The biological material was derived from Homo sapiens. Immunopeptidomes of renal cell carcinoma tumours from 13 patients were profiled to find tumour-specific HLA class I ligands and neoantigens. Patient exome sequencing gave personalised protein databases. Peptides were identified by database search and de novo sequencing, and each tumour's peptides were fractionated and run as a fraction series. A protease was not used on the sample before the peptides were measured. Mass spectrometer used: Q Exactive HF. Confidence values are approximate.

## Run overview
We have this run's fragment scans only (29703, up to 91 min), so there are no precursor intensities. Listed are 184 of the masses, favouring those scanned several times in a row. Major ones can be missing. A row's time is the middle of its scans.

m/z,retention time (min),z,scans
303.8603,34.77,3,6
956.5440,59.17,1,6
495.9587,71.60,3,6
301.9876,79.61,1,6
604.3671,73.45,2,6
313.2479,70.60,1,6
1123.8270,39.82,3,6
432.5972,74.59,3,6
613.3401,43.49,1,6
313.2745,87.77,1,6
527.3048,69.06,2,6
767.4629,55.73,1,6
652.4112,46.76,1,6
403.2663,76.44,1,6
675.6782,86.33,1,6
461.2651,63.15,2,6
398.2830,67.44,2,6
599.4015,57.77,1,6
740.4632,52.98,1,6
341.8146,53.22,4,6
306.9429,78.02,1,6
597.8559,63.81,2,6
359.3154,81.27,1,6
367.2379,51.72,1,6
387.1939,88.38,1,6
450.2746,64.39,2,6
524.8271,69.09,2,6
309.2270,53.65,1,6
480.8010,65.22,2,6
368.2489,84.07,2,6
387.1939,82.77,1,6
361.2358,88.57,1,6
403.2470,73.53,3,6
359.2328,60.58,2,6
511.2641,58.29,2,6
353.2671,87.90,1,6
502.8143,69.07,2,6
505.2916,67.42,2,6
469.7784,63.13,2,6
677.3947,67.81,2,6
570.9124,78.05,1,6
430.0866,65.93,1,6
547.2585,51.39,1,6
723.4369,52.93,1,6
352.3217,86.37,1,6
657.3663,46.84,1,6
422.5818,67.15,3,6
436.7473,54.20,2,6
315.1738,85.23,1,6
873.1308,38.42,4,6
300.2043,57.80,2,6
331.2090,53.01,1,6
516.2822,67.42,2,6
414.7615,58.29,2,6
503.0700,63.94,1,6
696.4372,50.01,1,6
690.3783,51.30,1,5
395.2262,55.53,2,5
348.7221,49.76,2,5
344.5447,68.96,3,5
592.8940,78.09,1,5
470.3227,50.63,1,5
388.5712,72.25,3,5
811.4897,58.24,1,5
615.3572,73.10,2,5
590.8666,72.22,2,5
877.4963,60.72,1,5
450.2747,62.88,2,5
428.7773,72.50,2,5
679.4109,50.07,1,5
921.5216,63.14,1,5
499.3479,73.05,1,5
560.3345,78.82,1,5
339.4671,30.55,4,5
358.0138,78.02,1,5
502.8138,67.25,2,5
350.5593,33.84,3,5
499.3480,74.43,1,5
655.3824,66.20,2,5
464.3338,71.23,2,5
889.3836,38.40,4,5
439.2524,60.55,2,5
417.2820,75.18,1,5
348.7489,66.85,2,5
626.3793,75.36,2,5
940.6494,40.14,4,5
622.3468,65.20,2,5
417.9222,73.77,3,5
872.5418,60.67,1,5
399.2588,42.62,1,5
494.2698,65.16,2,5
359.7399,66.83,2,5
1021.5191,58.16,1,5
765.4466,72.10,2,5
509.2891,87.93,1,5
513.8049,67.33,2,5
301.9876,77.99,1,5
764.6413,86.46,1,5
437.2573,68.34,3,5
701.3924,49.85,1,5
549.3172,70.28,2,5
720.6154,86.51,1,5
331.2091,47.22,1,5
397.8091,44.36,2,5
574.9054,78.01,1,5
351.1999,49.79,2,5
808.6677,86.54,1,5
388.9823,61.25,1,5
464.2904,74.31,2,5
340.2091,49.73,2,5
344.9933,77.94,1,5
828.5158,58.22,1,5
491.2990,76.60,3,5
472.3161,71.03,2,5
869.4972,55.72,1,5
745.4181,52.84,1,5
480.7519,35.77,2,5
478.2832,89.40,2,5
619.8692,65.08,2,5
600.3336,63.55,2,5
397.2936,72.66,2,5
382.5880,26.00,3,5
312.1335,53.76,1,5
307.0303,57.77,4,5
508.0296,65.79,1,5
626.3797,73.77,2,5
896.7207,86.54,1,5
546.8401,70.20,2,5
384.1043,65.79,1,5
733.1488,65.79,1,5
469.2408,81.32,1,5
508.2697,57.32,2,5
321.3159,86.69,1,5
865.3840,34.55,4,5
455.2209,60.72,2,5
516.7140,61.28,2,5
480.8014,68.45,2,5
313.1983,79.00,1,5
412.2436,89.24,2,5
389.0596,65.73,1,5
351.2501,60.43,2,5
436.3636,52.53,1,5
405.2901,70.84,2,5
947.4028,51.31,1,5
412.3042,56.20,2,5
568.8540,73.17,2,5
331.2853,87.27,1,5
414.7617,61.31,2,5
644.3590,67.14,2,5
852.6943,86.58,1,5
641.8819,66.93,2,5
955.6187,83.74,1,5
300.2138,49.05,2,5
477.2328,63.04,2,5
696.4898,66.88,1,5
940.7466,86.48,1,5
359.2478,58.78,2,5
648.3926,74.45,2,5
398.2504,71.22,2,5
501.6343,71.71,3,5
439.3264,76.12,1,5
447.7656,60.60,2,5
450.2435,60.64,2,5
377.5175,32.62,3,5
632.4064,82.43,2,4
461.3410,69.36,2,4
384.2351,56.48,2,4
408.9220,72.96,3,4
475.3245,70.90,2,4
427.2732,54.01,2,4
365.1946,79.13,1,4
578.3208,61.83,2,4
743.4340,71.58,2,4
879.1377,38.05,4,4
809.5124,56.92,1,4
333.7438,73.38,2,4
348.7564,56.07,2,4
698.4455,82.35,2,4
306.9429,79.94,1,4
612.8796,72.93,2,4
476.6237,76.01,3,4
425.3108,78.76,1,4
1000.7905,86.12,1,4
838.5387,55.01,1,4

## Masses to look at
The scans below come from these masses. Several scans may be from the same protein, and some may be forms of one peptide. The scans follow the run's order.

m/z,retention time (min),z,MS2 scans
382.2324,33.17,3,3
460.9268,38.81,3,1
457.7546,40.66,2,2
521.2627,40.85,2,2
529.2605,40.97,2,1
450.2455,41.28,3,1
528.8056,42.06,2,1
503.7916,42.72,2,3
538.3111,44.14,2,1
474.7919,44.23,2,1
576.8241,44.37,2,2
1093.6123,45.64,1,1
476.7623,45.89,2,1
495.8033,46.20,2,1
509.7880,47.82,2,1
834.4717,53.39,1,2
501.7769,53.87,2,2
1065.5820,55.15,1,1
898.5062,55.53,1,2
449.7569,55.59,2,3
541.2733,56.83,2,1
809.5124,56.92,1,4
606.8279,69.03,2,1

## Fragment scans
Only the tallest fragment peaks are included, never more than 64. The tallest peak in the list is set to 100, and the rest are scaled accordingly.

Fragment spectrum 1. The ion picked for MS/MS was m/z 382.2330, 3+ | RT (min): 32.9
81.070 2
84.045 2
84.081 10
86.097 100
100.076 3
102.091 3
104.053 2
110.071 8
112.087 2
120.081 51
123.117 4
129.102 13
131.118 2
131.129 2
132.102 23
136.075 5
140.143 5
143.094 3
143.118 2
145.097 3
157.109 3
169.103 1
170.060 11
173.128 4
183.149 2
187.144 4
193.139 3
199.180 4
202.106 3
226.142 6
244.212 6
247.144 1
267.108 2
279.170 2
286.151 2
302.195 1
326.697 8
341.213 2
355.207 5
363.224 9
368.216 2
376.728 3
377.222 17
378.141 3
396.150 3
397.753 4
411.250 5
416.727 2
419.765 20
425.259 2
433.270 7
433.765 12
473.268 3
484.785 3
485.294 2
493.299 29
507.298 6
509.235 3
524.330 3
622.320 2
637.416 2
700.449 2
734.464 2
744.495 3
Ranked matches:
- REPLRTIFL (confidence 0.98)
Protein: Pleckstrin homology domain-containing family A member 2 (PLEKHA2, Q9HB19)
Peak annotations:
81.070 2 ?
84.045 2 Imm-E-H2O
84.081 10 ?
86.097 100 Imm-L/I
100.076 3 ?
102.091 3 ?
104.053 2 ?
110.071 8 ?
112.087 2 Imm-R-NH3
120.081 51 Imm-F
123.117 4 ?
129.102 13 ?
131.118 2 ?
131.129 2 ?
132.102 23 y1
136.075 5 ?
140.143 5 ?
143.094 3 ?
143.118 2 ?
145.097 3 ?
157.109 3 ?
169.103 1 ?
170.060 11 ?
173.128 4 ?
183.149 2 ?
187.144 4 ?
193.139 3 ?
199.180 4 ?
202.106 3 ?
226.142 6 ?
244.212 6 ?
247.144 1 ?
267.108 2 ?
279.170 2 y2
286.151 2 b2
302.195 1 ?
326.697 8 b5^2
341.213 2 ?
355.207 5 a3
363.224 9 ?
368.216 2 b6-H2O^2
376.728 3 ?
377.222 17 b6^2
378.141 3 ?
396.150 3 ?
397.753 4 ?
411.250 5 ?
416.727 2 ?
419.765 20 ?
425.259 2 ?
433.270 7 ?
433.765 12 b7^2
473.268 3 ?
484.785 3 ?
485.294 2 ?
493.299 29 y4
507.298 6 b8^2
509.235 3 ?
524.330 3 ?
622.320 2 ?
637.416 2 ?
700.449 2 ?
734.464 2 ?
744.495 3 ?

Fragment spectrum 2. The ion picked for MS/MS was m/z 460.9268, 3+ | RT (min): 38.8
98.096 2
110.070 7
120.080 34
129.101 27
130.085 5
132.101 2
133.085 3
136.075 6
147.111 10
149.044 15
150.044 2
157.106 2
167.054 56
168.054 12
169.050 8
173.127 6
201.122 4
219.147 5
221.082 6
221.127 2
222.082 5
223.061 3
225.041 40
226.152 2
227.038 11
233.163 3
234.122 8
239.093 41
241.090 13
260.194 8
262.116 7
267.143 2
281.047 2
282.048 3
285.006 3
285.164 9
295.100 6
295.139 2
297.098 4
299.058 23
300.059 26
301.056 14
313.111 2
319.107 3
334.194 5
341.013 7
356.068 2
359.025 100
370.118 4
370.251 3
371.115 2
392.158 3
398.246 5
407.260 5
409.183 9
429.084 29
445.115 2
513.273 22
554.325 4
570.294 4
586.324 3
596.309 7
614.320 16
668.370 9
Ranked matches:
- RQLDTVNFFLK (confidence 0.99)
Protein: Spatacsin (SPG11, Q96JI7)
Peak annotations:
98.096 2 ?
110.070 7 ?
120.080 34 Imm-F
129.101 27 y1-H2O
130.085 5 y1-NH3
132.101 2 ?
133.085 3 ?
136.075 6 ?
147.111 10 y1
149.044 15 ?
150.044 2 ?
157.106 2 ?
167.054 56 ?
168.054 12 ?
169.050 8 ?
173.127 6 ?
201.122 4 ?
219.147 5 ?
221.082 6 ?
221.127 2 ?
222.082 5 ?
223.061 3 ?
225.041 40 ?
226.152 2 ?
227.038 11 ?
233.163 3 ?
234.122 8 ?
239.093 41 ?
241.090 13 ?
260.194 8 y2
262.116 7 ?
267.143 2 ?
281.047 2 ?
282.048 3 ?
285.006 3 ?
285.164 9 b2
295.100 6 ?
295.139 2 ?
297.098 4 ?
299.058 23 ?
300.059 26 ?
301.056 14 ?
313.111 2 ?
319.107 3 ?
334.194 5 ?
341.013 7 ?
356.068 2 ?
359.025 100 ?
370.118 4 ?
370.251 3 a3
371.115 2 ?
392.158 3 ?
398.246 5 b3
407.260 5 y3
409.183 9 ?
429.084 29 ?
445.115 2 ?
513.273 22 b4
554.325 4 y4
570.294 4 ?
586.324 3 a5
596.309 7 b5-H2O
614.320 16 b5
668.370 9 y5

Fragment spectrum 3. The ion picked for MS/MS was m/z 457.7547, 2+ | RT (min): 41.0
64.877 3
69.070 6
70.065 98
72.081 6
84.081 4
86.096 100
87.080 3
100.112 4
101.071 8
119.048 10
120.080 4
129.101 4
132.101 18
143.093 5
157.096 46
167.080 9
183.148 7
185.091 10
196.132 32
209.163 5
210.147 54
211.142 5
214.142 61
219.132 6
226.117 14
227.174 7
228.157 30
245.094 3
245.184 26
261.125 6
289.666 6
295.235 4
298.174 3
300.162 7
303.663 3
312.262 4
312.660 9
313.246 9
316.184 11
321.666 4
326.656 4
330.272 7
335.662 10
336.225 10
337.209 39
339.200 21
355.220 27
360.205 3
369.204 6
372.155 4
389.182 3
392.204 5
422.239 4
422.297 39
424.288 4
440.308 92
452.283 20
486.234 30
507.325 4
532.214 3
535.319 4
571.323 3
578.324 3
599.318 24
Ranked matches:
- IPQIM[Oxidation]PSI (confidence 0.90)
Protein: Mothers against decapentaplegic homolog 5 (SMAD5, Q99717)
Peak annotations:
64.877 3 ?
69.070 6 ?
70.065 98 Imm-P
72.081 6 ?
84.081 4 ?
86.096 100 Imm-L/I
87.080 3 ?
100.112 4 ?
101.071 8 Imm-Q
119.048 10 ?
120.080 4 ?
129.101 4 ?
132.101 18 y1
143.093 5 ?
157.096 46 ?
167.080 9 ?
183.148 7 a2
185.091 10 ?
196.132 32 ?
209.163 5 ?
210.147 54 ?
211.142 5 b2
214.142 61 ?
219.132 6 y2
226.117 14 ?
227.174 7 ?
228.157 30 ?
245.094 3 ?
245.184 26 ?
261.125 6 ?
289.666 6 ?
295.235 4 ?
298.174 3 y3-H2O
300.162 7 ?
303.663 3 ?
312.262 4 ?
312.660 9 ?
313.246 9 ?
316.184 11 y3
321.666 4 ?
326.656 4 ?
330.272 7 ?
335.662 10 ?
336.225 10 ?
337.209 39 ?
339.200 21 b3
355.220 27 ?
360.205 3 ?
369.204 6 ?
372.155 4 ?
389.182 3 internal-QIM[Oxidation]
392.204 5 ?
422.239 4 ?
422.297 39 ?
424.288 4 a4
440.308 92 ?
452.283 20 b4
486.234 30 internal-PQIM[Oxidation]
507.325 4 ?
532.214 3 ?
535.319 4 b5-CH4SO
571.323 3 a5
578.324 3 ?
599.318 24 b5

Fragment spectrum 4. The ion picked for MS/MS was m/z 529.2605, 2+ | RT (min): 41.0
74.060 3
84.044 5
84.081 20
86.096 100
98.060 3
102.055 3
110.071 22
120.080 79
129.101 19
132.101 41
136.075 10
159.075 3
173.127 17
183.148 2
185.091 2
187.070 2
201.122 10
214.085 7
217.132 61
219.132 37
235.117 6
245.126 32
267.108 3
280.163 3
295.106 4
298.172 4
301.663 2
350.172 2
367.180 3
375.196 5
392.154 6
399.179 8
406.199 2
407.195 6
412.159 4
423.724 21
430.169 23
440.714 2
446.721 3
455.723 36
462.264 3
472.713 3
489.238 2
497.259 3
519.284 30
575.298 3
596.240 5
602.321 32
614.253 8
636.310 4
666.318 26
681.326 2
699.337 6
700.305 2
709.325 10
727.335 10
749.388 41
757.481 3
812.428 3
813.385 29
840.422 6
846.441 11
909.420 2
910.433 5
Ranked matches:
- FPFM[Oxidation]GSRSI (confidence 0.99)
Protein: Dihydropyrimidinase (DPYS, Q14117)
Peak annotations:
74.060 3 ?
84.044 5 ?
84.081 20 ?
86.096 100 Imm-L/I
98.060 3 ?
102.055 3 ?
110.071 22 ?
120.080 79 Imm-F
129.101 19 ?
132.101 41 y1
136.075 10 ?
159.075 3 ?
173.127 17 ?
183.148 2 ?
185.091 2 ?
187.070 2 ?
201.122 10 y2-H2O
214.085 7 ?
217.132 61 a2
219.132 37 y2
235.117 6 ?
245.126 32 b2
267.108 3 ?
280.163 3 ?
295.106 4 ?
298.172 4 ?
301.663 2 ?
350.172 2 ?
367.180 3 ?
375.196 5 y7-CH4SO^2
392.154 6 ?
399.179 8 ?
406.199 2 ?
407.195 6 y7^2
412.159 4 ?
423.724 21 y8-CH4SO^2
430.169 23 ?
440.714 2 ?
446.721 3 y8-H2O^2
455.723 36 y8^2
462.264 3 y4
472.713 3 ?
489.238 2 ?
497.259 3 prec-CH4SO^2
519.284 30 y5
575.298 3 ?
596.240 5 ?
602.321 32 y6-CH4SO
614.253 8 ?
636.310 4 ?
666.318 26 y6
681.326 2 ?
699.337 6 ?
700.305 2 ?
709.325 10 ?
727.335 10 ?
749.388 41 y7-CH4SO
757.481 3 ?
812.428 3 ?
813.385 29 y7
840.422 6 ?
846.441 11 y8-CH4SO
909.420 2 ?
910.433 5 y8

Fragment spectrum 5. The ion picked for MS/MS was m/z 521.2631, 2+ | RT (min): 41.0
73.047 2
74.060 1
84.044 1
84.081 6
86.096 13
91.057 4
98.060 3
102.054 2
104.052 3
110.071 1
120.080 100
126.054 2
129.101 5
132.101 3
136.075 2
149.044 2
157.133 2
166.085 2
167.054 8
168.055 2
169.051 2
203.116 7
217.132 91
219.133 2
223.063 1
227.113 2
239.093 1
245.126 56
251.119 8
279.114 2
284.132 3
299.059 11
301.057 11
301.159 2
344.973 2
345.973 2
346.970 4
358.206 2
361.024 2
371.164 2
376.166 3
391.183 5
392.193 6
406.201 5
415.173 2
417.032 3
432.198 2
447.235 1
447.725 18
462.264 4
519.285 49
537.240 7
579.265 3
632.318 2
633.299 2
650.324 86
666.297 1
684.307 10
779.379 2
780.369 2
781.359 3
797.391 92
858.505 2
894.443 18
Against scan 4, this peptide measures about 15.99 Da lighter. Recurring here: scan 4's b2, y1, y2, y4 and y5. Shifted by that mass, divided by the ion's charge: scan 4's y6 to 650.32, y7 to 797.39, y8 to 894.44, y8^2 to 447.73.
Ranked matches:
- FPFMGSRSI (confidence 0.99)
Protein: Dihydropyrimidinase (DPYS, Q14117)
Peak annotations:
73.047 2 ?
74.060 1 ?
84.044 1 ?
84.081 6 ?
86.096 13 Imm-L/I
91.057 4 ?
98.060 3 ?
102.054 2 ?
104.052 3 Imm-M
110.071 1 ?
120.080 100 Imm-F
126.054 2 ?
129.101 5 ?
132.101 3 y1
136.075 2 ?
149.044 2 ?
157.133 2 ?
166.085 2 ?
167.054 8 ?
168.055 2 ?
169.051 2 ?
203.116 7 ?
217.132 91 a2
219.133 2 y2
223.063 1 ?
227.113 2 b2-H2O
239.093 1 ?
245.126 56 b2
251.119 8 internal-FM-CO
279.114 2 internal-FM
284.132 3 ?
299.059 11 ?
301.057 11 ?
301.159 2 internal-GSR
344.973 2 ?
345.973 2 ?
346.970 4 ?
358.206 2 y3-NH3
361.024 2 ?
371.164 2 ?
376.166 3 internal-PFM
391.183 5 ?
392.193 6 b3
406.201 5 ?
415.173 2 ?
417.032 3 ?
432.198 2 internal-MGSR
447.235 1 ?
447.725 18 y8^2
462.264 4 y4
519.285 49 y5
537.240 7 ?
579.265 3 ?
632.318 2 y6-H2O
633.299 2 y6-NH3
650.324 86 y6
666.297 1 ?
684.307 10 ?
779.379 2 y7-H2O
780.369 2 y7-NH3
781.359 3 ?
797.391 92 y7
858.505 2 ?
894.443 18 y8

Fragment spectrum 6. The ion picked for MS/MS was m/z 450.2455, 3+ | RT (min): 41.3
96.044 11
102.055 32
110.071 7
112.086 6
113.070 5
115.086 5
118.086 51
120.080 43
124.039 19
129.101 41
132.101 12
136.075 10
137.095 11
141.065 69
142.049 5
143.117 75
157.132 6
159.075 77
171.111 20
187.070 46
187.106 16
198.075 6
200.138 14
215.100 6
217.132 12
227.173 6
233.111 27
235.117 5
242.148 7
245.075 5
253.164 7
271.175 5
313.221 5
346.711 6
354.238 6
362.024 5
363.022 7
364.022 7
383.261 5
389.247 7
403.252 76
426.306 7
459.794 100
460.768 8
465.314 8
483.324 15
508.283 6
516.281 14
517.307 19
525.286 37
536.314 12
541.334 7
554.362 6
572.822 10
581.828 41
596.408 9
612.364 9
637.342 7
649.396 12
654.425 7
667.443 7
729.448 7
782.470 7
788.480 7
Ranked matches:
- GEEDIRLFTRL (confidence 0.99)
Protein: Interferon-induced GTP-binding protein Mx1 (MX1, P20591)
Peak annotations:
96.044 11 ?
102.055 32 Imm-E
110.071 7 ?
112.086 6 Imm-R-NH3
113.070 5 ?
115.086 5 ?
118.086 51 ?
120.080 43 Imm-F
124.039 19 ?
129.101 41 ?
132.101 12 y1
136.075 10 ?
137.095 11 ?
141.065 69 ?
142.049 5 ?
143.117 75 ?
157.132 6 ?
159.075 77 a2
171.111 20 ?
187.070 46 b2
187.106 16 ?
198.075 6 ?
200.138 14 ?
215.100 6 ?
217.132 12 ?
227.173 6 ?
233.111 27 ?
235.117 5 ?
242.148 7 ?
245.075 5 internal-ED
253.164 7 ?
271.175 5 y2-NH3
313.221 5 ?
346.711 6 ?
354.238 6 ?
362.024 5 ?
363.022 7 ?
364.022 7 ?
383.261 5 ?
389.247 7 y3
403.252 76 y6^2
426.306 7 ?
459.794 100 y7^2
460.768 8 ?
465.314 8 ?
483.324 15 ?
508.283 6 ?
516.281 14 ?
517.307 19 y8^2
525.286 37 ?
536.314 12 y4
541.334 7 ?
554.362 6 ?
572.822 10 y9-H2O^2
581.828 41 y9^2
596.408 9 ?
612.364 9 ?
637.342 7 y10-H2O^2
649.396 12 y5
654.425 7 ?
667.443 7 ?
729.448 7 ?
782.470 7 ?
788.480 7 ?

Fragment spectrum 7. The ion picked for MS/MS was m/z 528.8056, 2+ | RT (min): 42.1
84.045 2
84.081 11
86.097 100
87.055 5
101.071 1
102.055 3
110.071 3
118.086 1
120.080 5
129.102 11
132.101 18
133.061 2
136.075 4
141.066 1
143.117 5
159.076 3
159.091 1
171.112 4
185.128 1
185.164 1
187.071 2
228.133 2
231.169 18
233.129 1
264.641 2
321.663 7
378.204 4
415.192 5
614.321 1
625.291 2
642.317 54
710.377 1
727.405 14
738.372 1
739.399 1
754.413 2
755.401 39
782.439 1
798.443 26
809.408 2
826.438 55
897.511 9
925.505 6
Ranked matches:
- REELNLAVL (confidence 0.99)
Protein: Cytohesin-2 (CYTH2, Q99418)
Peak annotations:
84.045 2 Imm-E-H2O
84.081 11 ?
86.097 100 Imm-L/I
87.055 5 Imm-N
101.071 1 ?
102.055 3 Imm-E
110.071 3 ?
118.086 1 ?
120.080 5 ?
129.102 11 ?
132.101 18 y1
133.061 2 ?
136.075 4 ?
141.066 1 ?
143.117 5 internal-AV-CO
159.076 3 ?
159.091 1 ?
171.112 4 internal-AV
185.128 1 internal-LA
185.164 1 ?
187.071 2 ?
228.133 2 internal-LN
231.169 18 y2
233.129 1 ?
264.641 2 b4^2
321.663 7 b5^2
378.204 4 b6^2
415.192 5 b3
614.321 1 a5
625.291 2 b5-NH3
642.317 54 b5
710.377 1 ?
727.405 14 a6
738.372 1 b6-NH3
739.399 1 ?
754.413 2 ?
755.401 39 b6
782.439 1 ?
798.443 26 a7
809.408 2 b7-NH3
826.438 55 b7
897.511 9 a8
925.505 6 b8

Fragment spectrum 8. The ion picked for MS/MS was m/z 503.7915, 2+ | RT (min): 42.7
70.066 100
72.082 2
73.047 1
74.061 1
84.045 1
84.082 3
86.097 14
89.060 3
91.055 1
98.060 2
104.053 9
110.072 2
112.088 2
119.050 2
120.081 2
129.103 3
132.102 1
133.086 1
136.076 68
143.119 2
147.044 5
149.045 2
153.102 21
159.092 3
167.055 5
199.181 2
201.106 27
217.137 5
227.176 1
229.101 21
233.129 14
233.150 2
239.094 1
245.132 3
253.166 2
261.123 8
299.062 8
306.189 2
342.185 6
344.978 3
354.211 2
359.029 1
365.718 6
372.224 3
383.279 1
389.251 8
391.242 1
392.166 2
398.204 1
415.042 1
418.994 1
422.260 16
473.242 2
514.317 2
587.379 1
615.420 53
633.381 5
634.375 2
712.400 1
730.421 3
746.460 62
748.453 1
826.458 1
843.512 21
Ranked matches:
- YPMLIRTI (confidence 0.98)
Protein: DnaJ homolog subfamily C member 13 (DNAJC13, O75165)
Peak annotations:
70.066 100 Imm-P
72.082 2 ?
73.047 1 ?
74.061 1 Imm-T
84.045 1 ?
84.082 3 ?
86.097 14 Imm-L/I
89.060 3 ?
91.055 1 ?
98.060 2 ?
104.053 9 Imm-M
110.072 2 ?
112.088 2 Imm-R-NH3
119.050 2 ?
120.081 2 ?
129.103 3 ?
132.102 1 y1
133.086 1 ?
136.076 68 Imm-Y
143.119 2 ?
147.044 5 ?
149.045 2 ?
153.102 21 ?
159.092 3 ?
167.055 5 ?
199.181 2 internal-LI-CO
201.106 27 internal-PM-CO
217.137 5 internal-ML-CO
227.176 1 internal-LI
229.101 21 internal-PM
233.129 14 a2
233.150 2 y2
239.094 1 ?
245.132 3 internal-ML
253.166 2 ?
261.123 8 b2
299.062 8 ?
306.189 2 ?
342.185 6 internal-PML
344.978 3 ?
354.211 2 ?
359.029 1 ?
365.718 6 ?
372.224 3 y3-NH3
383.279 1 internal-LIR
389.251 8 y3
391.242 1 ?
392.166 2 b3
398.204 1 ?
415.042 1 ?
418.994 1 ?
422.260 16 y7^2
473.242 2 ?
514.317 2 internal-MLIR
587.379 1 ?
615.420 53 y5
633.381 5 ?
634.375 2 ?
712.400 1 ?
730.421 3 ?
746.460 62 y6
748.453 1 ?
826.458 1 ?
843.512 21 y7

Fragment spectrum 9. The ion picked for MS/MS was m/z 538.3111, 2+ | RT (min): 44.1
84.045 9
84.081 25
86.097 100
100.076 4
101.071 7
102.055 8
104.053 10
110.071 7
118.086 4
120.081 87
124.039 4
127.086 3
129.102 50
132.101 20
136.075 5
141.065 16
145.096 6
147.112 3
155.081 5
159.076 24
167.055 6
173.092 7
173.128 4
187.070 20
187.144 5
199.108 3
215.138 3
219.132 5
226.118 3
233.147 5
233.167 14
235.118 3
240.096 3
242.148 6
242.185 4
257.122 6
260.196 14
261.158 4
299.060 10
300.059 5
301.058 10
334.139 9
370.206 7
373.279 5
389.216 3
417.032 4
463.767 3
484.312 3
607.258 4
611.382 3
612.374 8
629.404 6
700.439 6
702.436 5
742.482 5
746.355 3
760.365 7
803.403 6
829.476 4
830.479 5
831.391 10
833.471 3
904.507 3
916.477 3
Ranked matches:
- GEFIQQLKL (confidence 0.99)
Protein: Regulation of nuclear pre-mRNA domain-containing protein 1B (RPRD1B, Q9NQG5)
Peak annotations:
84.045 9 Imm-E-H2O
84.081 25 Imm-K-NH3
86.097 100 Imm-L/I
100.076 4 ?
101.071 7 Imm-Q
102.055 8 Imm-E
104.053 10 ?
110.071 7 ?
118.086 4 ?
120.081 87 Imm-F
124.039 4 ?
127.086 3 ?
129.102 50 ?
132.101 20 y1
136.075 5 ?
141.065 16 ?
145.096 6 ?
147.112 3 ?
155.081 5 ?
159.076 24 a2
167.055 6 ?
173.092 7 ?
173.128 4 ?
187.070 20 b2
187.144 5 ?
199.108 3 ?
215.138 3 ?
219.132 5 ?
226.118 3 ?
233.147 5 ?
233.167 14 ?
235.118 3 ?
240.096 3 ?
242.148 6 internal-IQ
242.185 4 y2-H2O
257.122 6 internal-QQ
260.196 14 y2
261.158 4 internal-FI
299.060 10 ?
300.059 5 ?
301.058 10 ?
334.139 9 b3
370.206 7 internal-IQQ
373.279 5 y3
389.216 3 internal-FIQ
417.032 4 ?
463.767 3 ?
484.312 3 y4-NH3
607.258 4 ?
611.382 3 ?
612.374 8 y5-NH3
629.404 6 ?
700.439 6 ?
702.436 5 ?
742.482 5 y6
746.355 3 ?
760.365 7 ?
803.403 6 ?
829.476 4 ?
830.479 5 ?
831.391 10 ?
833.471 3 ?
904.507 3 ?
916.477 3 ?

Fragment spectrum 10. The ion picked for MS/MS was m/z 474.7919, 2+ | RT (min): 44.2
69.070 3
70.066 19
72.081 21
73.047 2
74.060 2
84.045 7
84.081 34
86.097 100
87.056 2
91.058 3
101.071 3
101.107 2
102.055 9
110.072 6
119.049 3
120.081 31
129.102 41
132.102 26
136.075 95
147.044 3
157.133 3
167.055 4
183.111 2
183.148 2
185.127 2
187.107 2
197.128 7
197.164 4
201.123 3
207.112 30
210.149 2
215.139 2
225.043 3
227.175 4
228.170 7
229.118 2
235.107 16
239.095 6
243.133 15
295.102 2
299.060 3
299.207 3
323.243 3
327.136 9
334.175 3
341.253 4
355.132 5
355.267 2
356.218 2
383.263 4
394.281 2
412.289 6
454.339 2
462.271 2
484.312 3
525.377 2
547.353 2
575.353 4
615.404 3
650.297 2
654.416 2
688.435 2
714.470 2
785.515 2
Ranked matches:
- YAVKILEI (confidence 0.98)
Protein: Protein PALS1 (PALS1, Q8N3R9)
Peak annotations:
69.070 3 ?
70.066 19 ?
72.081 21 Imm-V
73.047 2 ?
74.060 2 ?
84.045 7 Imm-E-H2O
84.081 34 Imm-K-NH3
86.097 100 Imm-L/I
87.056 2 ?
91.058 3 ?
101.071 3 ?
101.107 2 Imm-K
102.055 9 Imm-E
110.072 6 ?
119.049 3 ?
120.081 31 ?
129.102 41 ?
132.102 26 y1
136.075 95 Imm-Y
147.044 3 ?
157.133 3 ?
167.055 4 ?
183.111 2 ?
183.148 2 ?
185.127 2 ?
187.107 2 ?
197.128 7 ?
197.164 4 ?
201.123 3 ?
207.112 30 a2
210.149 2 ?
215.139 2 ?
225.043 3 ?
227.175 4 internal-IL
228.170 7 internal-VK
229.118 2 ?
235.107 16 b2
239.095 6 ?
243.133 15 y2-H2O
295.102 2 ?
299.060 3 ?
299.207 3 internal-AVK
323.243 3 ?
327.136 9 ?
334.175 3 b3
341.253 4 internal-VKI
355.132 5 ?
355.267 2 internal-KIL
356.218 2 y3-H2O
383.263 4 ?
394.281 2 ?
412.289 6 internal-AVKI
454.339 2 internal-VKIL
462.271 2 b4
484.312 3 internal-KILE
525.377 2 ?
547.353 2 ?
575.353 4 b5
615.404 3 y5
650.297 2 ?
654.416 2 ?
688.435 2 b6
714.470 2 y6
785.515 2 y7

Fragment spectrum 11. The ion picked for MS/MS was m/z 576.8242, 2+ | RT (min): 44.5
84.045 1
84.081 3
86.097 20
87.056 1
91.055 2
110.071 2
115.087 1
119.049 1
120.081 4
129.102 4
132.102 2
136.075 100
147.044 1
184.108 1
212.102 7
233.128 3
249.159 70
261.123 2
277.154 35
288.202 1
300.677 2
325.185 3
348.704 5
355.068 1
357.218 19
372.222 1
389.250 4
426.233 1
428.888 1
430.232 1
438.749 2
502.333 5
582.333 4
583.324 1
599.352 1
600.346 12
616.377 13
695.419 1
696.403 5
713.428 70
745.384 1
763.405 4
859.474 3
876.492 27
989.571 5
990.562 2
Ranked matches:
- YLYPNLTRL (confidence 0.99)
Protein: Sodium- and chloride-dependent GABA transporter 2 (SLC6A13, Q9NSD5)
Peak annotations:
84.045 1 ?
84.081 3 ?
86.097 20 Imm-L/I
87.056 1 Imm-N
91.055 2 ?
110.071 2 ?
115.087 1 ?
119.049 1 ?
120.081 4 ?
129.102 4 ?
132.102 2 y1
136.075 100 Imm-Y
147.044 1 ?
184.108 1 internal-PN-CO
212.102 7 internal-PN
233.128 3 internal-YP-CO
249.159 70 a2
261.123 2 internal-YP
277.154 35 b2
288.202 1 y2
300.677 2 ?
325.185 3 internal-PNL
348.704 5 y6-NH3^2
355.068 1 ?
357.218 19 y6^2
372.222 1 y3-NH3
389.250 4 y3
426.233 1 internal-PNLT
428.888 1 ?
430.232 1 y7-NH3^2
438.749 2 y7^2
502.333 5 y4
582.333 4 internal-PNLTR
583.324 1 ?
599.352 1 y5-NH3
600.346 12 ?
616.377 13 y5
695.419 1 y6-H2O
696.403 5 y6-NH3
713.428 70 y6
745.384 1 ?
763.405 4 ?
859.474 3 ?
876.492 27 y7
989.571 5 y8
990.562 2 ?

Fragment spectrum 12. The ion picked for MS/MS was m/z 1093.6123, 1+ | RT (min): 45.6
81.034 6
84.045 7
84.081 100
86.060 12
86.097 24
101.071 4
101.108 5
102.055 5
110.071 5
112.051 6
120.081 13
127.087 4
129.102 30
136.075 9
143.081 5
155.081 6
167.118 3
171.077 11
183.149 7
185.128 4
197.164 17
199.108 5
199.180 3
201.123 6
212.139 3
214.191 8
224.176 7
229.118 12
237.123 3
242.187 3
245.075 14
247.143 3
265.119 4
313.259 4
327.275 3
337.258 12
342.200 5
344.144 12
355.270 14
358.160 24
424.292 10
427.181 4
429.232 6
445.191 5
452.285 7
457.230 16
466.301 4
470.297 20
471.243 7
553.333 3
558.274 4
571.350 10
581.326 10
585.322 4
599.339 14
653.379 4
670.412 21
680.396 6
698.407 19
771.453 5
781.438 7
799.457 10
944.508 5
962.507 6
Ranked matches:
- KLLDEVTYL (confidence 0.99)
Protein: Cytochrome P450 2J2 (CYP2J2, P51589)
Peak annotations:
81.034 6 ?
84.045 7 Imm-E-H2O
84.081 100 Imm-K-NH3
86.060 12 ?
86.097 24 Imm-L/I
101.071 4 ?
101.108 5 a1
102.055 5 Imm-E
110.071 5 ?
112.051 6 ?
120.081 13 ?
127.087 4 ?
129.102 30 ?
136.075 9 Imm-Y
143.081 5 ?
155.081 6 ?
167.118 3 ?
171.077 11 ?
183.149 7 ?
185.128 4 ?
197.164 17 ?
199.108 5 ?
199.180 3 ?
201.123 6 ?
212.139 3 ?
214.191 8 a2
224.176 7 ?
229.118 12 ?
237.123 3 ?
242.187 3 b2
245.075 14 ?
247.143 3 ?
265.119 4 ?
313.259 4 ?
327.275 3 a3
337.258 12 ?
342.200 5 internal-LLD
344.144 12 internal-DEV
355.270 14 b3
358.160 24 internal-LDE
424.292 10 ?
427.181 4 ?
429.232 6 ?
445.191 5 internal-DEVT
452.285 7 b4-H2O
457.230 16 internal-LDEV
466.301 4 ?
470.297 20 b4
471.243 7 internal-LLDE
553.333 3 ?
558.274 4 ?
571.350 10 ?
581.326 10 b5-H2O
585.322 4 ?
599.339 14 b5
653.379 4 ?
670.412 21 a6
680.396 6 b6-H2O
698.407 19 b6
771.453 5 ?
781.438 7 b7-H2O
799.457 10 b7
944.508 5 b8-H2O
962.507 6 ?

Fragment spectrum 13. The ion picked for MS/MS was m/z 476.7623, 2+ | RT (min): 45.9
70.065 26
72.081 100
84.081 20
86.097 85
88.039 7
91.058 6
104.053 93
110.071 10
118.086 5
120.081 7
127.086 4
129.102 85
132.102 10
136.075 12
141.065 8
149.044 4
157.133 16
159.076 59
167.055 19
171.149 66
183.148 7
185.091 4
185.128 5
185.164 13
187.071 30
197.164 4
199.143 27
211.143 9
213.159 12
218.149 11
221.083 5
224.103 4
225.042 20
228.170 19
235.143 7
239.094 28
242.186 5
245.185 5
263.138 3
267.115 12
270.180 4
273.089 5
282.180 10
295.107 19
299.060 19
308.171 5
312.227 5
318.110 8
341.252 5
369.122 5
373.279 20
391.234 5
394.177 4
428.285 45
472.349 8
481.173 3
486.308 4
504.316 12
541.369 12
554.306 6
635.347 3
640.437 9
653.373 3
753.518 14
Ranked matches:
- DAMYVKLI (confidence 0.98)
Protein: Elongin-C (ELOC, Q15369)
Peak annotations:
70.065 26 ?
72.081 100 Imm-V
84.081 20 Imm-K-NH3
86.097 85 Imm-L/I
88.039 7 a1
91.058 6 ?
104.053 93 Imm-M
110.071 10 ?
118.086 5 ?
120.081 7 ?
127.086 4 ?
129.102 85 ?
132.102 10 y1
136.075 12 Imm-Y
141.065 8 ?
149.044 4 ?
157.133 16 ?
159.076 59 a2
167.055 19 ?
171.149 66 ?
183.148 7 ?
185.091 4 ?
185.128 5 ?
185.164 13 ?
187.071 30 b2
197.164 4 ?
199.143 27 ?
211.143 9 ?
213.159 12 ?
218.149 11 ?
221.083 5 ?
224.103 4 ?
225.042 20 ?
228.170 19 ?
235.143 7 ?
239.094 28 ?
242.186 5 ?
245.185 5 y2
263.138 3 ?
267.115 12 ?
270.180 4 ?
273.089 5 ?
282.180 10 ?
295.107 19 ?
299.060 19 ?
308.171 5 ?
312.227 5 ?
318.110 8 b3
341.252 5 internal-VKL
369.122 5 ?
373.279 20 y3
391.234 5 internal-YVK
394.177 4 internal-MYV
428.285 45 ?
472.349 8 y4
481.173 3 b4
486.308 4 ?
504.316 12 internal-YVKL
541.369 12 ?
554.306 6 ?
635.347 3 ?
640.437 9 ?
653.373 3 ?
753.518 14 ?

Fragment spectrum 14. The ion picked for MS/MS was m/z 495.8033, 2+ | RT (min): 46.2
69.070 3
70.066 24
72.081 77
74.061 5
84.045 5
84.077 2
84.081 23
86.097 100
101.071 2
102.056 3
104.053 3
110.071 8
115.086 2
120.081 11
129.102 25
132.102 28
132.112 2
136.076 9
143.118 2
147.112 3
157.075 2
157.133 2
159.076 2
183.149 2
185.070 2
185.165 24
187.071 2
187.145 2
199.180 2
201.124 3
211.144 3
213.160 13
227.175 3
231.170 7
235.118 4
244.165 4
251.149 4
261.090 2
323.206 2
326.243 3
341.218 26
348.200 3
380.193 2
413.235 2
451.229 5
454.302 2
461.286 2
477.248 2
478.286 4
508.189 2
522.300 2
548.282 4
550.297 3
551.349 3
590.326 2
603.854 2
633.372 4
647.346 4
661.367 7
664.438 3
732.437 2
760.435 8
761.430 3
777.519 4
Ranked matches:
- LPHLEAVVI (confidence 0.99)
Protein: Aprataxin (APTX, Q7Z2E3)
Peak annotations:
69.070 3 ?
70.066 24 Imm-P
72.081 77 Imm-V
74.061 5 ?
84.045 5 Imm-E-H2O
84.077 2 ?
84.081 23 ?
86.097 100 Imm-L/I
101.071 2 ?
102.056 3 Imm-E
104.053 3 ?
110.071 8 Imm-H
115.086 2 ?
120.081 11 ?
129.102 25 ?
132.102 28 y1
132.112 2 ?
136.076 9 ?
143.118 2 ?
147.112 3 ?
157.075 2 ?
157.133 2 ?
159.076 2 ?
183.149 2 a2
185.070 2 ?
185.165 24 ?
187.071 2 ?
187.145 2 ?
199.180 2 ?
201.124 3 ?
211.144 3 b2
213.160 13 y2-H2O
227.175 3 ?
231.170 7 y2
235.118 4 internal-PH
244.165 4 ?
251.149 4 internal-HL
261.090 2 ?
323.206 2 ?
326.243 3 ?
341.218 26 ?
348.200 3 b3
380.193 2 internal-HLE
413.235 2 ?
451.229 5 internal-HLEA
454.302 2 ?
461.286 2 b4
477.248 2 internal-PHLE
478.286 4 ?
508.189 2 ?
522.300 2 ?
548.282 4 internal-PHLEA
550.297 3 ?
551.349 3 ?
590.326 2 b5
603.854 2 ?
633.372 4 a6
647.346 4 internal-PHLEAV
661.367 7 b6
664.438 3 ?
732.437 2 a7
760.435 8 b7
761.430 3 ?
777.519 4 ?

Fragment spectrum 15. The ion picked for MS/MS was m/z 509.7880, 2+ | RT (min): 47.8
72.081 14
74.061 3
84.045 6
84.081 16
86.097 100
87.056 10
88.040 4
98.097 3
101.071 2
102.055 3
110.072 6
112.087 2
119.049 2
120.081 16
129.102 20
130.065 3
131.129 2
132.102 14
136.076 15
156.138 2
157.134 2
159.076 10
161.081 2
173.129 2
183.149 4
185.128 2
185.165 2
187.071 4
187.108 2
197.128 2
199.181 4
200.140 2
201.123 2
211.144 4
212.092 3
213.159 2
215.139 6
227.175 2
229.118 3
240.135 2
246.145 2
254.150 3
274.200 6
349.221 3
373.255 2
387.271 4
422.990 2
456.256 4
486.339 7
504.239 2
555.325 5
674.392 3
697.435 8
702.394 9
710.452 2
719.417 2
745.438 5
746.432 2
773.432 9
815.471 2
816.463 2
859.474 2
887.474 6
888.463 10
Ranked matches:
- DAIRVFANI (confidence 0.99)
Protein: Eukaryotic translation initiation factor 3 subunit L (EIF3L, Q9Y262)
Peak annotations:
72.081 14 Imm-V
74.061 3 ?
84.045 6 ?
84.081 16 ?
86.097 100 Imm-L/I
87.056 10 Imm-N
88.040 4 a1
98.097 3 ?
101.071 2 ?
102.055 3 ?
110.072 6 ?
112.087 2 Imm-R-NH3
119.049 2 ?
120.081 16 Imm-F
129.102 20 ?
130.065 3 ?
131.129 2 ?
132.102 14 y1
136.076 15 ?
156.138 2 ?
157.134 2 internal-AI-CO
159.076 10 a2
161.081 2 ?
173.129 2 ?
183.149 4 ?
185.128 2 internal-AI
185.165 2 ?
187.071 4 b2
187.108 2 ?
197.128 2 ?
199.181 4 ?
200.140 2 ?
201.123 2 ?
211.144 4 ?
212.092 3 ?
213.159 2 ?
215.139 6 ?
227.175 2 ?
229.118 3 y2-NH3
240.135 2 ?
246.145 2 y2
254.150 3 ?
274.200 6 ?
349.221 3 ?
373.255 2 ?
387.271 4 ?
422.990 2 ?
456.256 4 b4
486.339 7 ?
504.239 2 ?
555.325 5 b5
674.392 3 ?
697.435 8 ?
702.394 9 b6
710.452 2 ?
719.417 2 y6
745.438 5 a7
746.432 2 ?
773.432 9 b7
815.471 2 y7-NH3
816.463 2 ?
859.474 2 a8
887.474 6 b8
888.463 10 ?

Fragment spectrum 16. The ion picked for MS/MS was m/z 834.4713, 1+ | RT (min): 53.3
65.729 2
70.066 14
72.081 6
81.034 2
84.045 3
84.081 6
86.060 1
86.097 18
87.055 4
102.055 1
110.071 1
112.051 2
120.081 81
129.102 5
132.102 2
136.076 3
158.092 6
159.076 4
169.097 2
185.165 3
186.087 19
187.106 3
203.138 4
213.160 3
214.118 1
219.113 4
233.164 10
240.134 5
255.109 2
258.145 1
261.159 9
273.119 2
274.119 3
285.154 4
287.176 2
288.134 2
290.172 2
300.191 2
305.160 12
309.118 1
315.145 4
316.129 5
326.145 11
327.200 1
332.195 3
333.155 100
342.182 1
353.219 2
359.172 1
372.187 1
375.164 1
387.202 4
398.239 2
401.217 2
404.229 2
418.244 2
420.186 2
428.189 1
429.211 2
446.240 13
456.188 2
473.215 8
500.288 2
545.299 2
Ranked matches:
- NAFIVSAI (confidence 0.98)
Protein: Translocon-associated protein subunit gamma (SSR3, Q9UNL2)
Peak annotations:
65.729 2 ?
70.066 14 ?
72.081 6 Imm-V
81.034 2 ?
84.045 3 ?
84.081 6 ?
86.060 1 ?
86.097 18 Imm-L/I
87.055 4 a1
102.055 1 ?
110.071 1 ?
112.051 2 ?
120.081 81 Imm-F
129.102 5 ?
132.102 2 y1
136.076 3 ?
158.092 6 a2
159.076 4 internal-SA
169.097 2 internal-VS-H2O
185.165 3 internal-IV-CO
186.087 19 b2
187.106 3 internal-VS
203.138 4 y2
213.160 3 internal-IV
214.118 1 ?
219.113 4 internal-AF
233.164 10 internal-FI-CO
240.134 5 internal-VSA-H2O
255.109 2 ?
258.145 1 internal-VSA
261.159 9 internal-FI
273.119 2 ?
274.119 3 ?
285.154 4 ?
287.176 2 ?
288.134 2 ?
290.172 2 y3
300.191 2 internal-IVS
305.160 12 a3
309.118 1 ?
315.145 4 ?
316.129 5 ?
326.145 11 ?
327.200 1 ?
332.195 3 internal-AFI
333.155 100 b3
342.182 1 ?
353.219 2 ?
359.172 1 ?
372.187 1 ?
375.164 1 ?
387.202 4 ?
398.239 2 ?
401.217 2 ?
404.229 2 ?
418.244 2 a4
420.186 2 ?
428.189 1 ?
429.211 2 b4-NH3
446.240 13 b4
456.188 2 ?
473.215 8 ?
500.288 2 ?
545.299 2 ?

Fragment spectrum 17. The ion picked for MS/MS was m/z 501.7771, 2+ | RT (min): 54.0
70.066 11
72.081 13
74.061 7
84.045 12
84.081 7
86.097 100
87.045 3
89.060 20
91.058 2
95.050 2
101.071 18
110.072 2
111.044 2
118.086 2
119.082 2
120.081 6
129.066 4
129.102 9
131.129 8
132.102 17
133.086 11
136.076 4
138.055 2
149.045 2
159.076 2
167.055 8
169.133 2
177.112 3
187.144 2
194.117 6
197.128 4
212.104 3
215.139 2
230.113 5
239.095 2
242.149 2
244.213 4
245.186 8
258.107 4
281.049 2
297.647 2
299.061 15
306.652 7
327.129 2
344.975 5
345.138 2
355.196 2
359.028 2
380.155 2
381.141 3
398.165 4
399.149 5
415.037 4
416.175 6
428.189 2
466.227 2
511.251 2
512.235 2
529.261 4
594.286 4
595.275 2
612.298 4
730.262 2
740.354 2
Ranked matches:
- QESALTQLL (confidence 0.99)
Protein: Transmembrane protein 176B (TMEM176B, Q3YBM2)
Peak annotations:
70.066 11 ?
72.081 13 ?
74.061 7 Imm-T
84.045 12 Imm-E-H2O
84.081 7 ?
86.097 100 Imm-L/I
87.045 3 ?
89.060 20 ?
91.058 2 ?
95.050 2 ?
101.071 18 a1
110.072 2 ?
111.044 2 ?
118.086 2 ?
119.082 2 ?
120.081 6 ?
129.066 4 ?
129.102 9 ?
131.129 8 ?
132.102 17 y1
133.086 11 ?
136.076 4 ?
138.055 2 ?
149.045 2 ?
159.076 2 internal-SA
167.055 8 ?
169.133 2 ?
177.112 3 ?
187.144 2 internal-LT-CO
194.117 6 ?
197.128 4 internal-LT-H2O
212.104 3 ?
215.139 2 internal-LT
230.113 5 a2
239.095 2 ?
242.149 2 internal-QL
244.213 4 ?
245.186 8 y2
258.107 4 b2
281.049 2 ?
297.647 2 ?
299.061 15 ?
306.652 7 ?
327.129 2 b3-H2O
344.975 5 ?
345.138 2 b3
355.196 2 ?
359.028 2 ?
380.155 2 ?
381.141 3 ?
398.165 4 b4-H2O
399.149 5 b4-NH3
415.037 4 ?
416.175 6 b4
428.189 2 ?
466.227 2 ?
511.251 2 b5-H2O
512.235 2 b5-NH3
529.261 4 b5
594.286 4 ?
595.275 2 ?
612.298 4 b6-H2O
730.262 2 ?
740.354 2 b7-H2O

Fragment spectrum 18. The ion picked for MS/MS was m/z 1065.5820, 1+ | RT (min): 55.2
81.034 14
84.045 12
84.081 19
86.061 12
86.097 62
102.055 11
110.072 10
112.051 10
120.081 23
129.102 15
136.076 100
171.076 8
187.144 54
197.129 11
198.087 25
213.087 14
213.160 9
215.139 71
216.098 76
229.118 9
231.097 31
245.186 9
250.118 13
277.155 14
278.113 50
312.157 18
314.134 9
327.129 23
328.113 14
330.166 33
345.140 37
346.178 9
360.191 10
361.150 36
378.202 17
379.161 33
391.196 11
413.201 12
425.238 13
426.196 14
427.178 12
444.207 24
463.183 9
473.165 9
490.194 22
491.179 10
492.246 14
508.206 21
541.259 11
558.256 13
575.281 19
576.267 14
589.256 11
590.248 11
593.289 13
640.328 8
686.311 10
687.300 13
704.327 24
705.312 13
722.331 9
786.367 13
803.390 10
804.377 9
Ranked matches:
- TLYNTEVLL (confidence 0.99)
Protein: Friend leukemia integration 1 transcription factor (FLI1, Q01543)
Peak annotations:
81.034 14 ?
84.045 12 Imm-E-H2O
84.081 19 ?
86.061 12 ?
86.097 62 Imm-L/I
102.055 11 Imm-E
110.072 10 ?
112.051 10 ?
120.081 23 ?
129.102 15 ?
136.076 100 Imm-Y
171.076 8 ?
187.144 54 a2
197.129 11 ?
198.087 25 ?
213.087 14 ?
213.160 9 ?
215.139 71 b2
216.098 76 ?
229.118 9 ?
231.097 31 ?
245.186 9 y2
250.118 13 ?
277.155 14 ?
278.113 50 ?
312.157 18 internal-TEV-H2O
314.134 9 ?
327.129 23 internal-NTE-H2O
328.113 14 ?
330.166 33 internal-TEV
345.140 37 internal-NTE
346.178 9 ?
360.191 10 ?
361.150 36 internal-YNT-H2O
378.202 17 b3
379.161 33 internal-YNT
391.196 11 internal-LYN
413.201 12 ?
425.238 13 ?
426.196 14 ?
427.178 12 ?
444.207 24 internal-NTEV
463.183 9 ?
473.165 9 ?
490.194 22 ?
491.179 10 ?
492.246 14 b4
508.206 21 internal-YNTE
541.259 11 ?
558.256 13 ?
575.281 19 b5-H2O
576.267 14 b5-NH3
589.256 11 ?
590.248 11 ?
593.289 13 b5
640.328 8 ?
686.311 10 ?
687.300 13 ?
704.327 24 b6-H2O
705.312 13 b6-NH3
722.331 9 b6
786.367 13 ?
803.390 10 b7-H2O
804.377 9 b7-NH3

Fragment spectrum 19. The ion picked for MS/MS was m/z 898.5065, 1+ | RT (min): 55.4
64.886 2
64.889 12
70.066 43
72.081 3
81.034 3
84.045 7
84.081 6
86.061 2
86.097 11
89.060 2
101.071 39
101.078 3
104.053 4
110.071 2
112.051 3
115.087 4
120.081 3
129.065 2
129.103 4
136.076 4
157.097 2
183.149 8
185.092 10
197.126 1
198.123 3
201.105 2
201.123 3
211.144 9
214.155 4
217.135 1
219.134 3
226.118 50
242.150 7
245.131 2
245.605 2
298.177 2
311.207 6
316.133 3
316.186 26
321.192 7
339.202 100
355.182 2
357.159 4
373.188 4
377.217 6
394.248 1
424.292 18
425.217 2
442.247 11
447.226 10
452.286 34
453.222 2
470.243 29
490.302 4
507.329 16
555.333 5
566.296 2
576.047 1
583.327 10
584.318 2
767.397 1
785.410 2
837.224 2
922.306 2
Compared with scan 3, this peptide measures about 16.00 Da lighter. The peaks in common include scan 3's b2, b3, b4, y2 and y3. Moved by the same mass: that scan's b5 to 583.33.
Ranked matches:
- IPQIMPSI (confidence 0.95)
Protein: Mothers against decapentaplegic homolog 5 (SMAD5, Q99717)
Peak annotations:
64.886 2 ?
64.889 12 ?
70.066 43 Imm-P
72.081 3 ?
81.034 3 ?
84.045 7 Imm-Q-NH3
84.081 6 ?
86.061 2 ?
86.097 11 Imm-L/I
89.060 2 ?
101.071 39 Imm-Q
101.078 3 ?
104.053 4 Imm-M
110.071 2 ?
112.051 3 ?
115.087 4 ?
120.081 3 ?
129.065 2 ?
129.103 4 ?
136.076 4 ?
157.097 2 internal-PS-CO
183.149 8 a2
185.092 10 internal-PS
197.126 1 ?
198.123 3 internal-PQ-CO
201.105 2 ?
201.123 3 y2-H2O
211.144 9 b2
214.155 4 internal-QI-CO
217.135 1 internal-IM-CO
219.134 3 y2
226.118 50 internal-PQ
242.150 7 internal-QI
245.131 2 internal-IM
245.605 2 ?
298.177 2 y3-H2O
311.207 6 a3
316.133 3 internal-MPS
316.186 26 y3
321.192 7 ?
339.202 100 b3
355.182 2 ?
357.159 4 ?
373.188 4 internal-QIM
377.217 6 ?
394.248 1 ?
424.292 18 a4
425.217 2 ?
442.247 11 ?
447.226 10 y4
452.286 34 b4
453.222 2 ?
470.243 29 internal-PQIM
490.302 4 ?
507.329 16 ?
555.333 5 a5
566.296 2 b5-NH3
576.047 1 ?
583.327 10 b5
584.318 2 ?
767.397 1 ?
785.410 2 ?
837.224 2 ?
922.306 2 ?

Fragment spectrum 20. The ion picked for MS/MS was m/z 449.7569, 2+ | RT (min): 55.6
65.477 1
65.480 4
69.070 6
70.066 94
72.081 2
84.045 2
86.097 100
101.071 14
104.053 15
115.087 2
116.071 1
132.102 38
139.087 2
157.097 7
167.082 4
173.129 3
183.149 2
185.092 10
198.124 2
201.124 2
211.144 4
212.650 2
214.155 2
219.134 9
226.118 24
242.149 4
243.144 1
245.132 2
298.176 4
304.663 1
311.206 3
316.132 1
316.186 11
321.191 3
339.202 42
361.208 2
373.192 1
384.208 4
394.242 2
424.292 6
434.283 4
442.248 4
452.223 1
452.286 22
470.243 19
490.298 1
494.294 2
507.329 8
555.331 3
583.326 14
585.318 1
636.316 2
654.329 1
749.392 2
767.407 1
The same neutral mass as scan 19, at another charge and at about the same time. Shared peaks include scan 19's b2, b3, b4, b5, y2 and y3.
Ranked matches:
- IPQIMPSI (confidence 0.98)
Protein: Mothers against decapentaplegic homolog 5 (SMAD5, Q99717)
Peak annotations:
65.477 1 ?
65.480 4 ?
69.070 6 ?
70.066 94 Imm-P
72.081 2 ?
84.045 2 Imm-Q-NH3
86.097 100 Imm-L/I
101.071 14 Imm-Q
104.053 15 Imm-M
115.087 2 ?
116.071 1 ?
132.102 38 y1
139.087 2 ?
157.097 7 internal-PS-CO
167.082 4 internal-PS-H2O
173.129 3 ?
183.149 2 a2
185.092 10 internal-PS
198.124 2 internal-PQ-CO
201.124 2 y2-H2O
211.144 4 b2
212.650 2 ?
214.155 2 internal-QI-CO
219.134 9 y2
226.118 24 internal-PQ
242.149 4 internal-QI
243.144 1 ?
245.132 2 internal-IM
298.176 4 y3-H2O
304.663 1 ?
311.206 3 a3
316.132 1 internal-MPS
316.186 11 y3
321.191 3 b3-H2O
339.202 42 b3
361.208 2 ?
373.192 1 internal-QIM
384.208 4 ?
394.242 2 ?
424.292 6 a4
434.283 4 ?
442.248 4 ?
452.223 1 ?
452.286 22 b4
470.243 19 internal-PQIM
490.298 1 ?
494.294 2 ?
507.329 8 ?
555.331 3 a5
583.326 14 b5
585.318 1 ?
636.316 2 ?
654.329 1 internal-PQIMPS
749.392 2 ?
767.407 1 b7

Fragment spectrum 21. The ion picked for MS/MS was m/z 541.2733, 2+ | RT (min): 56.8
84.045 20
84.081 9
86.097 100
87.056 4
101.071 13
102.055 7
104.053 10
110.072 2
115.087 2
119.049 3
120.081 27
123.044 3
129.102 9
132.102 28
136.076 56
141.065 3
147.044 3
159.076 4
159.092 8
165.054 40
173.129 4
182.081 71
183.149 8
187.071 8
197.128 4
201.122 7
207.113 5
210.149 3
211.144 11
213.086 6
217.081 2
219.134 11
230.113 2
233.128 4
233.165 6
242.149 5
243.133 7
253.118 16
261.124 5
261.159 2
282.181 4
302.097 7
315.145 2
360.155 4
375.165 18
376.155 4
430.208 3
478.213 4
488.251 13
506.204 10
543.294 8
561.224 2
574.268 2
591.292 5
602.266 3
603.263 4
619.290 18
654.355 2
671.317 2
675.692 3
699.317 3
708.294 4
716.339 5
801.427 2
Ranked matches:
- LPYNMPLAY (confidence 0.99)
Protein: Transmembrane channel-like protein 6 (TMC6, Q7Z403)
Peak annotations:
84.045 20 ?
84.081 9 ?
86.097 100 Imm-L/I
87.056 4 Imm-N
101.071 13 ?
102.055 7 ?
104.053 10 Imm-M
110.072 2 ?
115.087 2 ?
119.049 3 ?
120.081 27 ?
123.044 3 ?
129.102 9 ?
132.102 28 ?
136.076 56 Imm-Y
141.065 3 ?
147.044 3 ?
159.076 4 ?
159.092 8 ?
165.054 40 ?
173.129 4 ?
182.081 71 y1
183.149 8 a2
187.071 8 ?
197.128 4 ?
201.122 7 ?
207.113 5 ?
210.149 3 ?
211.144 11 b2
213.086 6 ?
217.081 2 ?
219.134 11 ?
230.113 2 ?
233.128 4 internal-PY-CO
233.165 6 ?
242.149 5 ?
243.133 7 ?
253.118 16 y2
261.124 5 internal-PY
261.159 2 ?
282.181 4 internal-PLA
302.097 7 ?
315.145 2 ?
360.155 4 ?
375.165 18 internal-PYN
376.155 4 ?
430.208 3 ?
478.213 4 ?
488.251 13 b4
506.204 10 internal-PYNM
543.294 8 ?
561.224 2 ?
574.268 2 ?
591.292 5 a5
602.266 3 b5-NH3
603.263 4 internal-PYNMP
619.290 18 b5
654.355 2 ?
671.317 2 ?
675.692 3 ?
699.317 3 b6-NH3
708.294 4 ?
716.339 5 b6
801.427 2 ?

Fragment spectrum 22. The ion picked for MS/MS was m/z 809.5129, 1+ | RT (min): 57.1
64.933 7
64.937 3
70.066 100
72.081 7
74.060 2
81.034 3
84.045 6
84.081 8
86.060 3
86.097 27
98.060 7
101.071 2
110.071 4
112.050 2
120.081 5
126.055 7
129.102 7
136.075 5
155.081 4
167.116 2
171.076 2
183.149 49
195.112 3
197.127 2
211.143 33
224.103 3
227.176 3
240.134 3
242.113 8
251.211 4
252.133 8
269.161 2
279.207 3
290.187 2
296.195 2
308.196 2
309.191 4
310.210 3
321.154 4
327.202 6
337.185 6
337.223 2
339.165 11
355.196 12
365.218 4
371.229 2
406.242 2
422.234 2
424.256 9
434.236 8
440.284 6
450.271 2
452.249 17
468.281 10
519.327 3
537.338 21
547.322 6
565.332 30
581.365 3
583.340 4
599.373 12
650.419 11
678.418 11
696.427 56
Ranked matches:
- IPPGSILL (confidence 0.50)
- IPPGSILI (confidence 0.50)
The I/L forms fit the peaks equally well.
Protein: cAMP-regulated phosphoprotein 21 (ARPP21, Q9UBL0) (or a close relative)
Peak annotations (best match):
64.933 7 ?
64.937 3 ?
70.066 100 Imm-P
72.081 7 ?
74.060 2 ?
81.034 3 ?
84.045 6 ?
84.081 8 ?
86.060 3 ?
86.097 27 Imm-L/I
98.060 7 ?
101.071 2 ?
110.071 4 ?
112.050 2 ?
120.081 5 ?
126.055 7 ?
129.102 7 ?
136.075 5 ?
155.081 4 internal-PG
167.116 2 internal-PP-CO
171.076 2 ?
183.149 49 a2
195.112 3 internal-PP
197.127 2 ?
211.143 33 b2
224.103 3 internal-PGS-H2O
227.176 3 y2-H2O
240.134 3 ?
242.113 8 internal-PGS
251.211 4 ?
252.133 8 internal-PPG
269.161 2 ?
279.207 3 ?
290.187 2 ?
296.195 2 ?
308.196 2 b3
309.191 4 ?
310.210 3 ?
321.154 4 ?
327.202 6 ?
337.185 6 ?
337.223 2 a4
339.165 11 internal-PPGS
355.196 12 internal-PGSI
365.218 4 b4
371.229 2 internal-GSIL
406.242 2 ?
422.234 2 ?
424.256 9 a5
434.236 8 b5-H2O
440.284 6 ?
450.271 2 ?
452.249 17 b5
468.281 10 internal-PGSIL
519.327 3 ?
537.338 21 a6
547.322 6 b6-H2O
565.332 30 b6
581.365 3 y6-H2O
583.340 4 ?
599.373 12 y6
650.419 11 a7
678.418 11 b7
696.427 56 y7

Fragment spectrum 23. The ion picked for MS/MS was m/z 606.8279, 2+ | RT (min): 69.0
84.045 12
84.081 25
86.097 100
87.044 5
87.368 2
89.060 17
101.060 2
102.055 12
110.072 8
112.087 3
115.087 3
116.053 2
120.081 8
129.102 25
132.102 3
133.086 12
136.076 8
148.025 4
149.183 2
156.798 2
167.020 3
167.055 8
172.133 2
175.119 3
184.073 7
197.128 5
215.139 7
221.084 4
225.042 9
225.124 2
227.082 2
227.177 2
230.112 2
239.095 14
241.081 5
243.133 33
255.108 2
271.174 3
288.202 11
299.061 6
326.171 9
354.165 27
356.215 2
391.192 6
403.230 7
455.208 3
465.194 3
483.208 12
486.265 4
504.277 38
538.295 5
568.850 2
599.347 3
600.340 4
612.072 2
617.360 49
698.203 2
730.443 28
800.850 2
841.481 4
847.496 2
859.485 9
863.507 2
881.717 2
Ranked matches:
- [Gln->pyro-Glu]-QELEILTDRL (confidence 0.99)
Protein: Guanylate cyclase soluble subunit beta-1 (GUCY1B1, Q02153)
Peak annotations:
84.045 12 a1
84.081 25 ?
86.097 100 Imm-L/I
87.044 5 ?
87.368 2 ?
89.060 17 ?
101.060 2 ?
102.055 12 Imm-E
110.072 8 ?
112.087 3 Imm-R-NH3
115.087 3 ?
116.053 2 ?
120.081 8 ?
129.102 25 ?
132.102 3 y1
133.086 12 ?
136.076 8 ?
148.025 4 ?
149.183 2 ?
156.798 2 ?
167.020 3 ?
167.055 8 ?
172.133 2 ?
175.119 3 ?
184.073 7 ?
197.128 5 internal-LT-H2O
215.139 7 internal-LT
221.084 4 ?
225.042 9 ?
225.124 2 internal-EL-H2O
227.082 2 ?
227.177 2 internal-IL
230.112 2 ?
239.095 14 ?
241.081 5 b2
243.133 33 internal-EL
255.108 2 ?
271.174 3 y2-NH3
288.202 11 y2
299.061 6 ?
326.171 9 a3
354.165 27 b3
356.215 2 internal-LEI
391.192 6 ?
403.230 7 y3
455.208 3 ?
465.194 3 b4-H2O
483.208 12 b4
486.265 4 y4-H2O
504.277 38 y4
538.295 5 ?
568.850 2 ?
599.347 3 y5-H2O
600.340 4 ?
612.072 2 ?
617.360 49 y5
698.203 2 ?
730.443 28 y6
800.850 2 ?
841.481 4 y7-H2O
847.496 2 ?
859.485 9 y7
863.507 2 ?
881.717 2 ?

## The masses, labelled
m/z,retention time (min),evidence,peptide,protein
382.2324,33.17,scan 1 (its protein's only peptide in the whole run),REPLRTIFL,PLEKHA2 (rests on one peptide)
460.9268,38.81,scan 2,RQLDTVNFFLK,SPG11
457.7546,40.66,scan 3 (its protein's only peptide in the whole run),IPQIM[Oxidation]PSI,SMAD5 (rests on one peptide)
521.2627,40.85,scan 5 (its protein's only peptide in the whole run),FPFMGSRSI,DPYS (rests on one peptide)
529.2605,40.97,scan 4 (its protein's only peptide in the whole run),FPFM[Oxidation]GSRSI,DPYS (rests on one peptide)
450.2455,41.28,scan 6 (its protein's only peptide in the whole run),GEEDIRLFTRL,MX1 (rests on one peptide)
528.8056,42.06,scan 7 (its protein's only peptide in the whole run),REELNLAVL,CYTH2 (rests on one peptide)
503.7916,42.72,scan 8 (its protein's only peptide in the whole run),YPMLIRTI,DNAJC13 (rests on one peptide)
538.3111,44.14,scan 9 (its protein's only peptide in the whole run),GEFIQQLKL,RPRD1B (rests on one peptide)
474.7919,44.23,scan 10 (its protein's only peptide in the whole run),YAVKILEI,PALS1 (rests on one peptide)
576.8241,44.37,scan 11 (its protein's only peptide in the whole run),YLYPNLTRL,SLC6A13 (rests on one peptide)
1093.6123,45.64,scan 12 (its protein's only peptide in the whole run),KLLDEVTYL,CYP2J2 (rests on one peptide)
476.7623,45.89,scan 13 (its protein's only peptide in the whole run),DAMYVKLI,ELOC (rests on one peptide)
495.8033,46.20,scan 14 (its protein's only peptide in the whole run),LPHLEAVVI,APTX (rests on one peptide)
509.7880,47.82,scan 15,DAIRVFANI,EIF3L
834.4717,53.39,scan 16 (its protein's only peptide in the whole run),NAFIVSAI,SSR3 (rests on one peptide)
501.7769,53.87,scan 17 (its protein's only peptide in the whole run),QESALTQLL,TMEM176B (rests on one peptide)
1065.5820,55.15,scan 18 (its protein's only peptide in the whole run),TLYNTEVLL,FLI1 (rests on one peptide)
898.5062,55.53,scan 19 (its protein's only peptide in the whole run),IPQIMPSI,SMAD5 (rests on one peptide)
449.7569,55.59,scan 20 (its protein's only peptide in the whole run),IPQIMPSI,SMAD5 (rests on one peptide)
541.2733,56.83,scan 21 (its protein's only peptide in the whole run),LPYNMPLAY,TMC6 (rests on one peptide)
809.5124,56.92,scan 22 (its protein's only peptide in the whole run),IPPGSILL (I or L uncertain),ARPP21 (or a close relative) (rests on one peptide)
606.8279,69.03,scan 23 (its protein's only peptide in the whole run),[Gln->pyro-Glu]-QELEILTDRL,GUCY1B1 (rests on one peptide)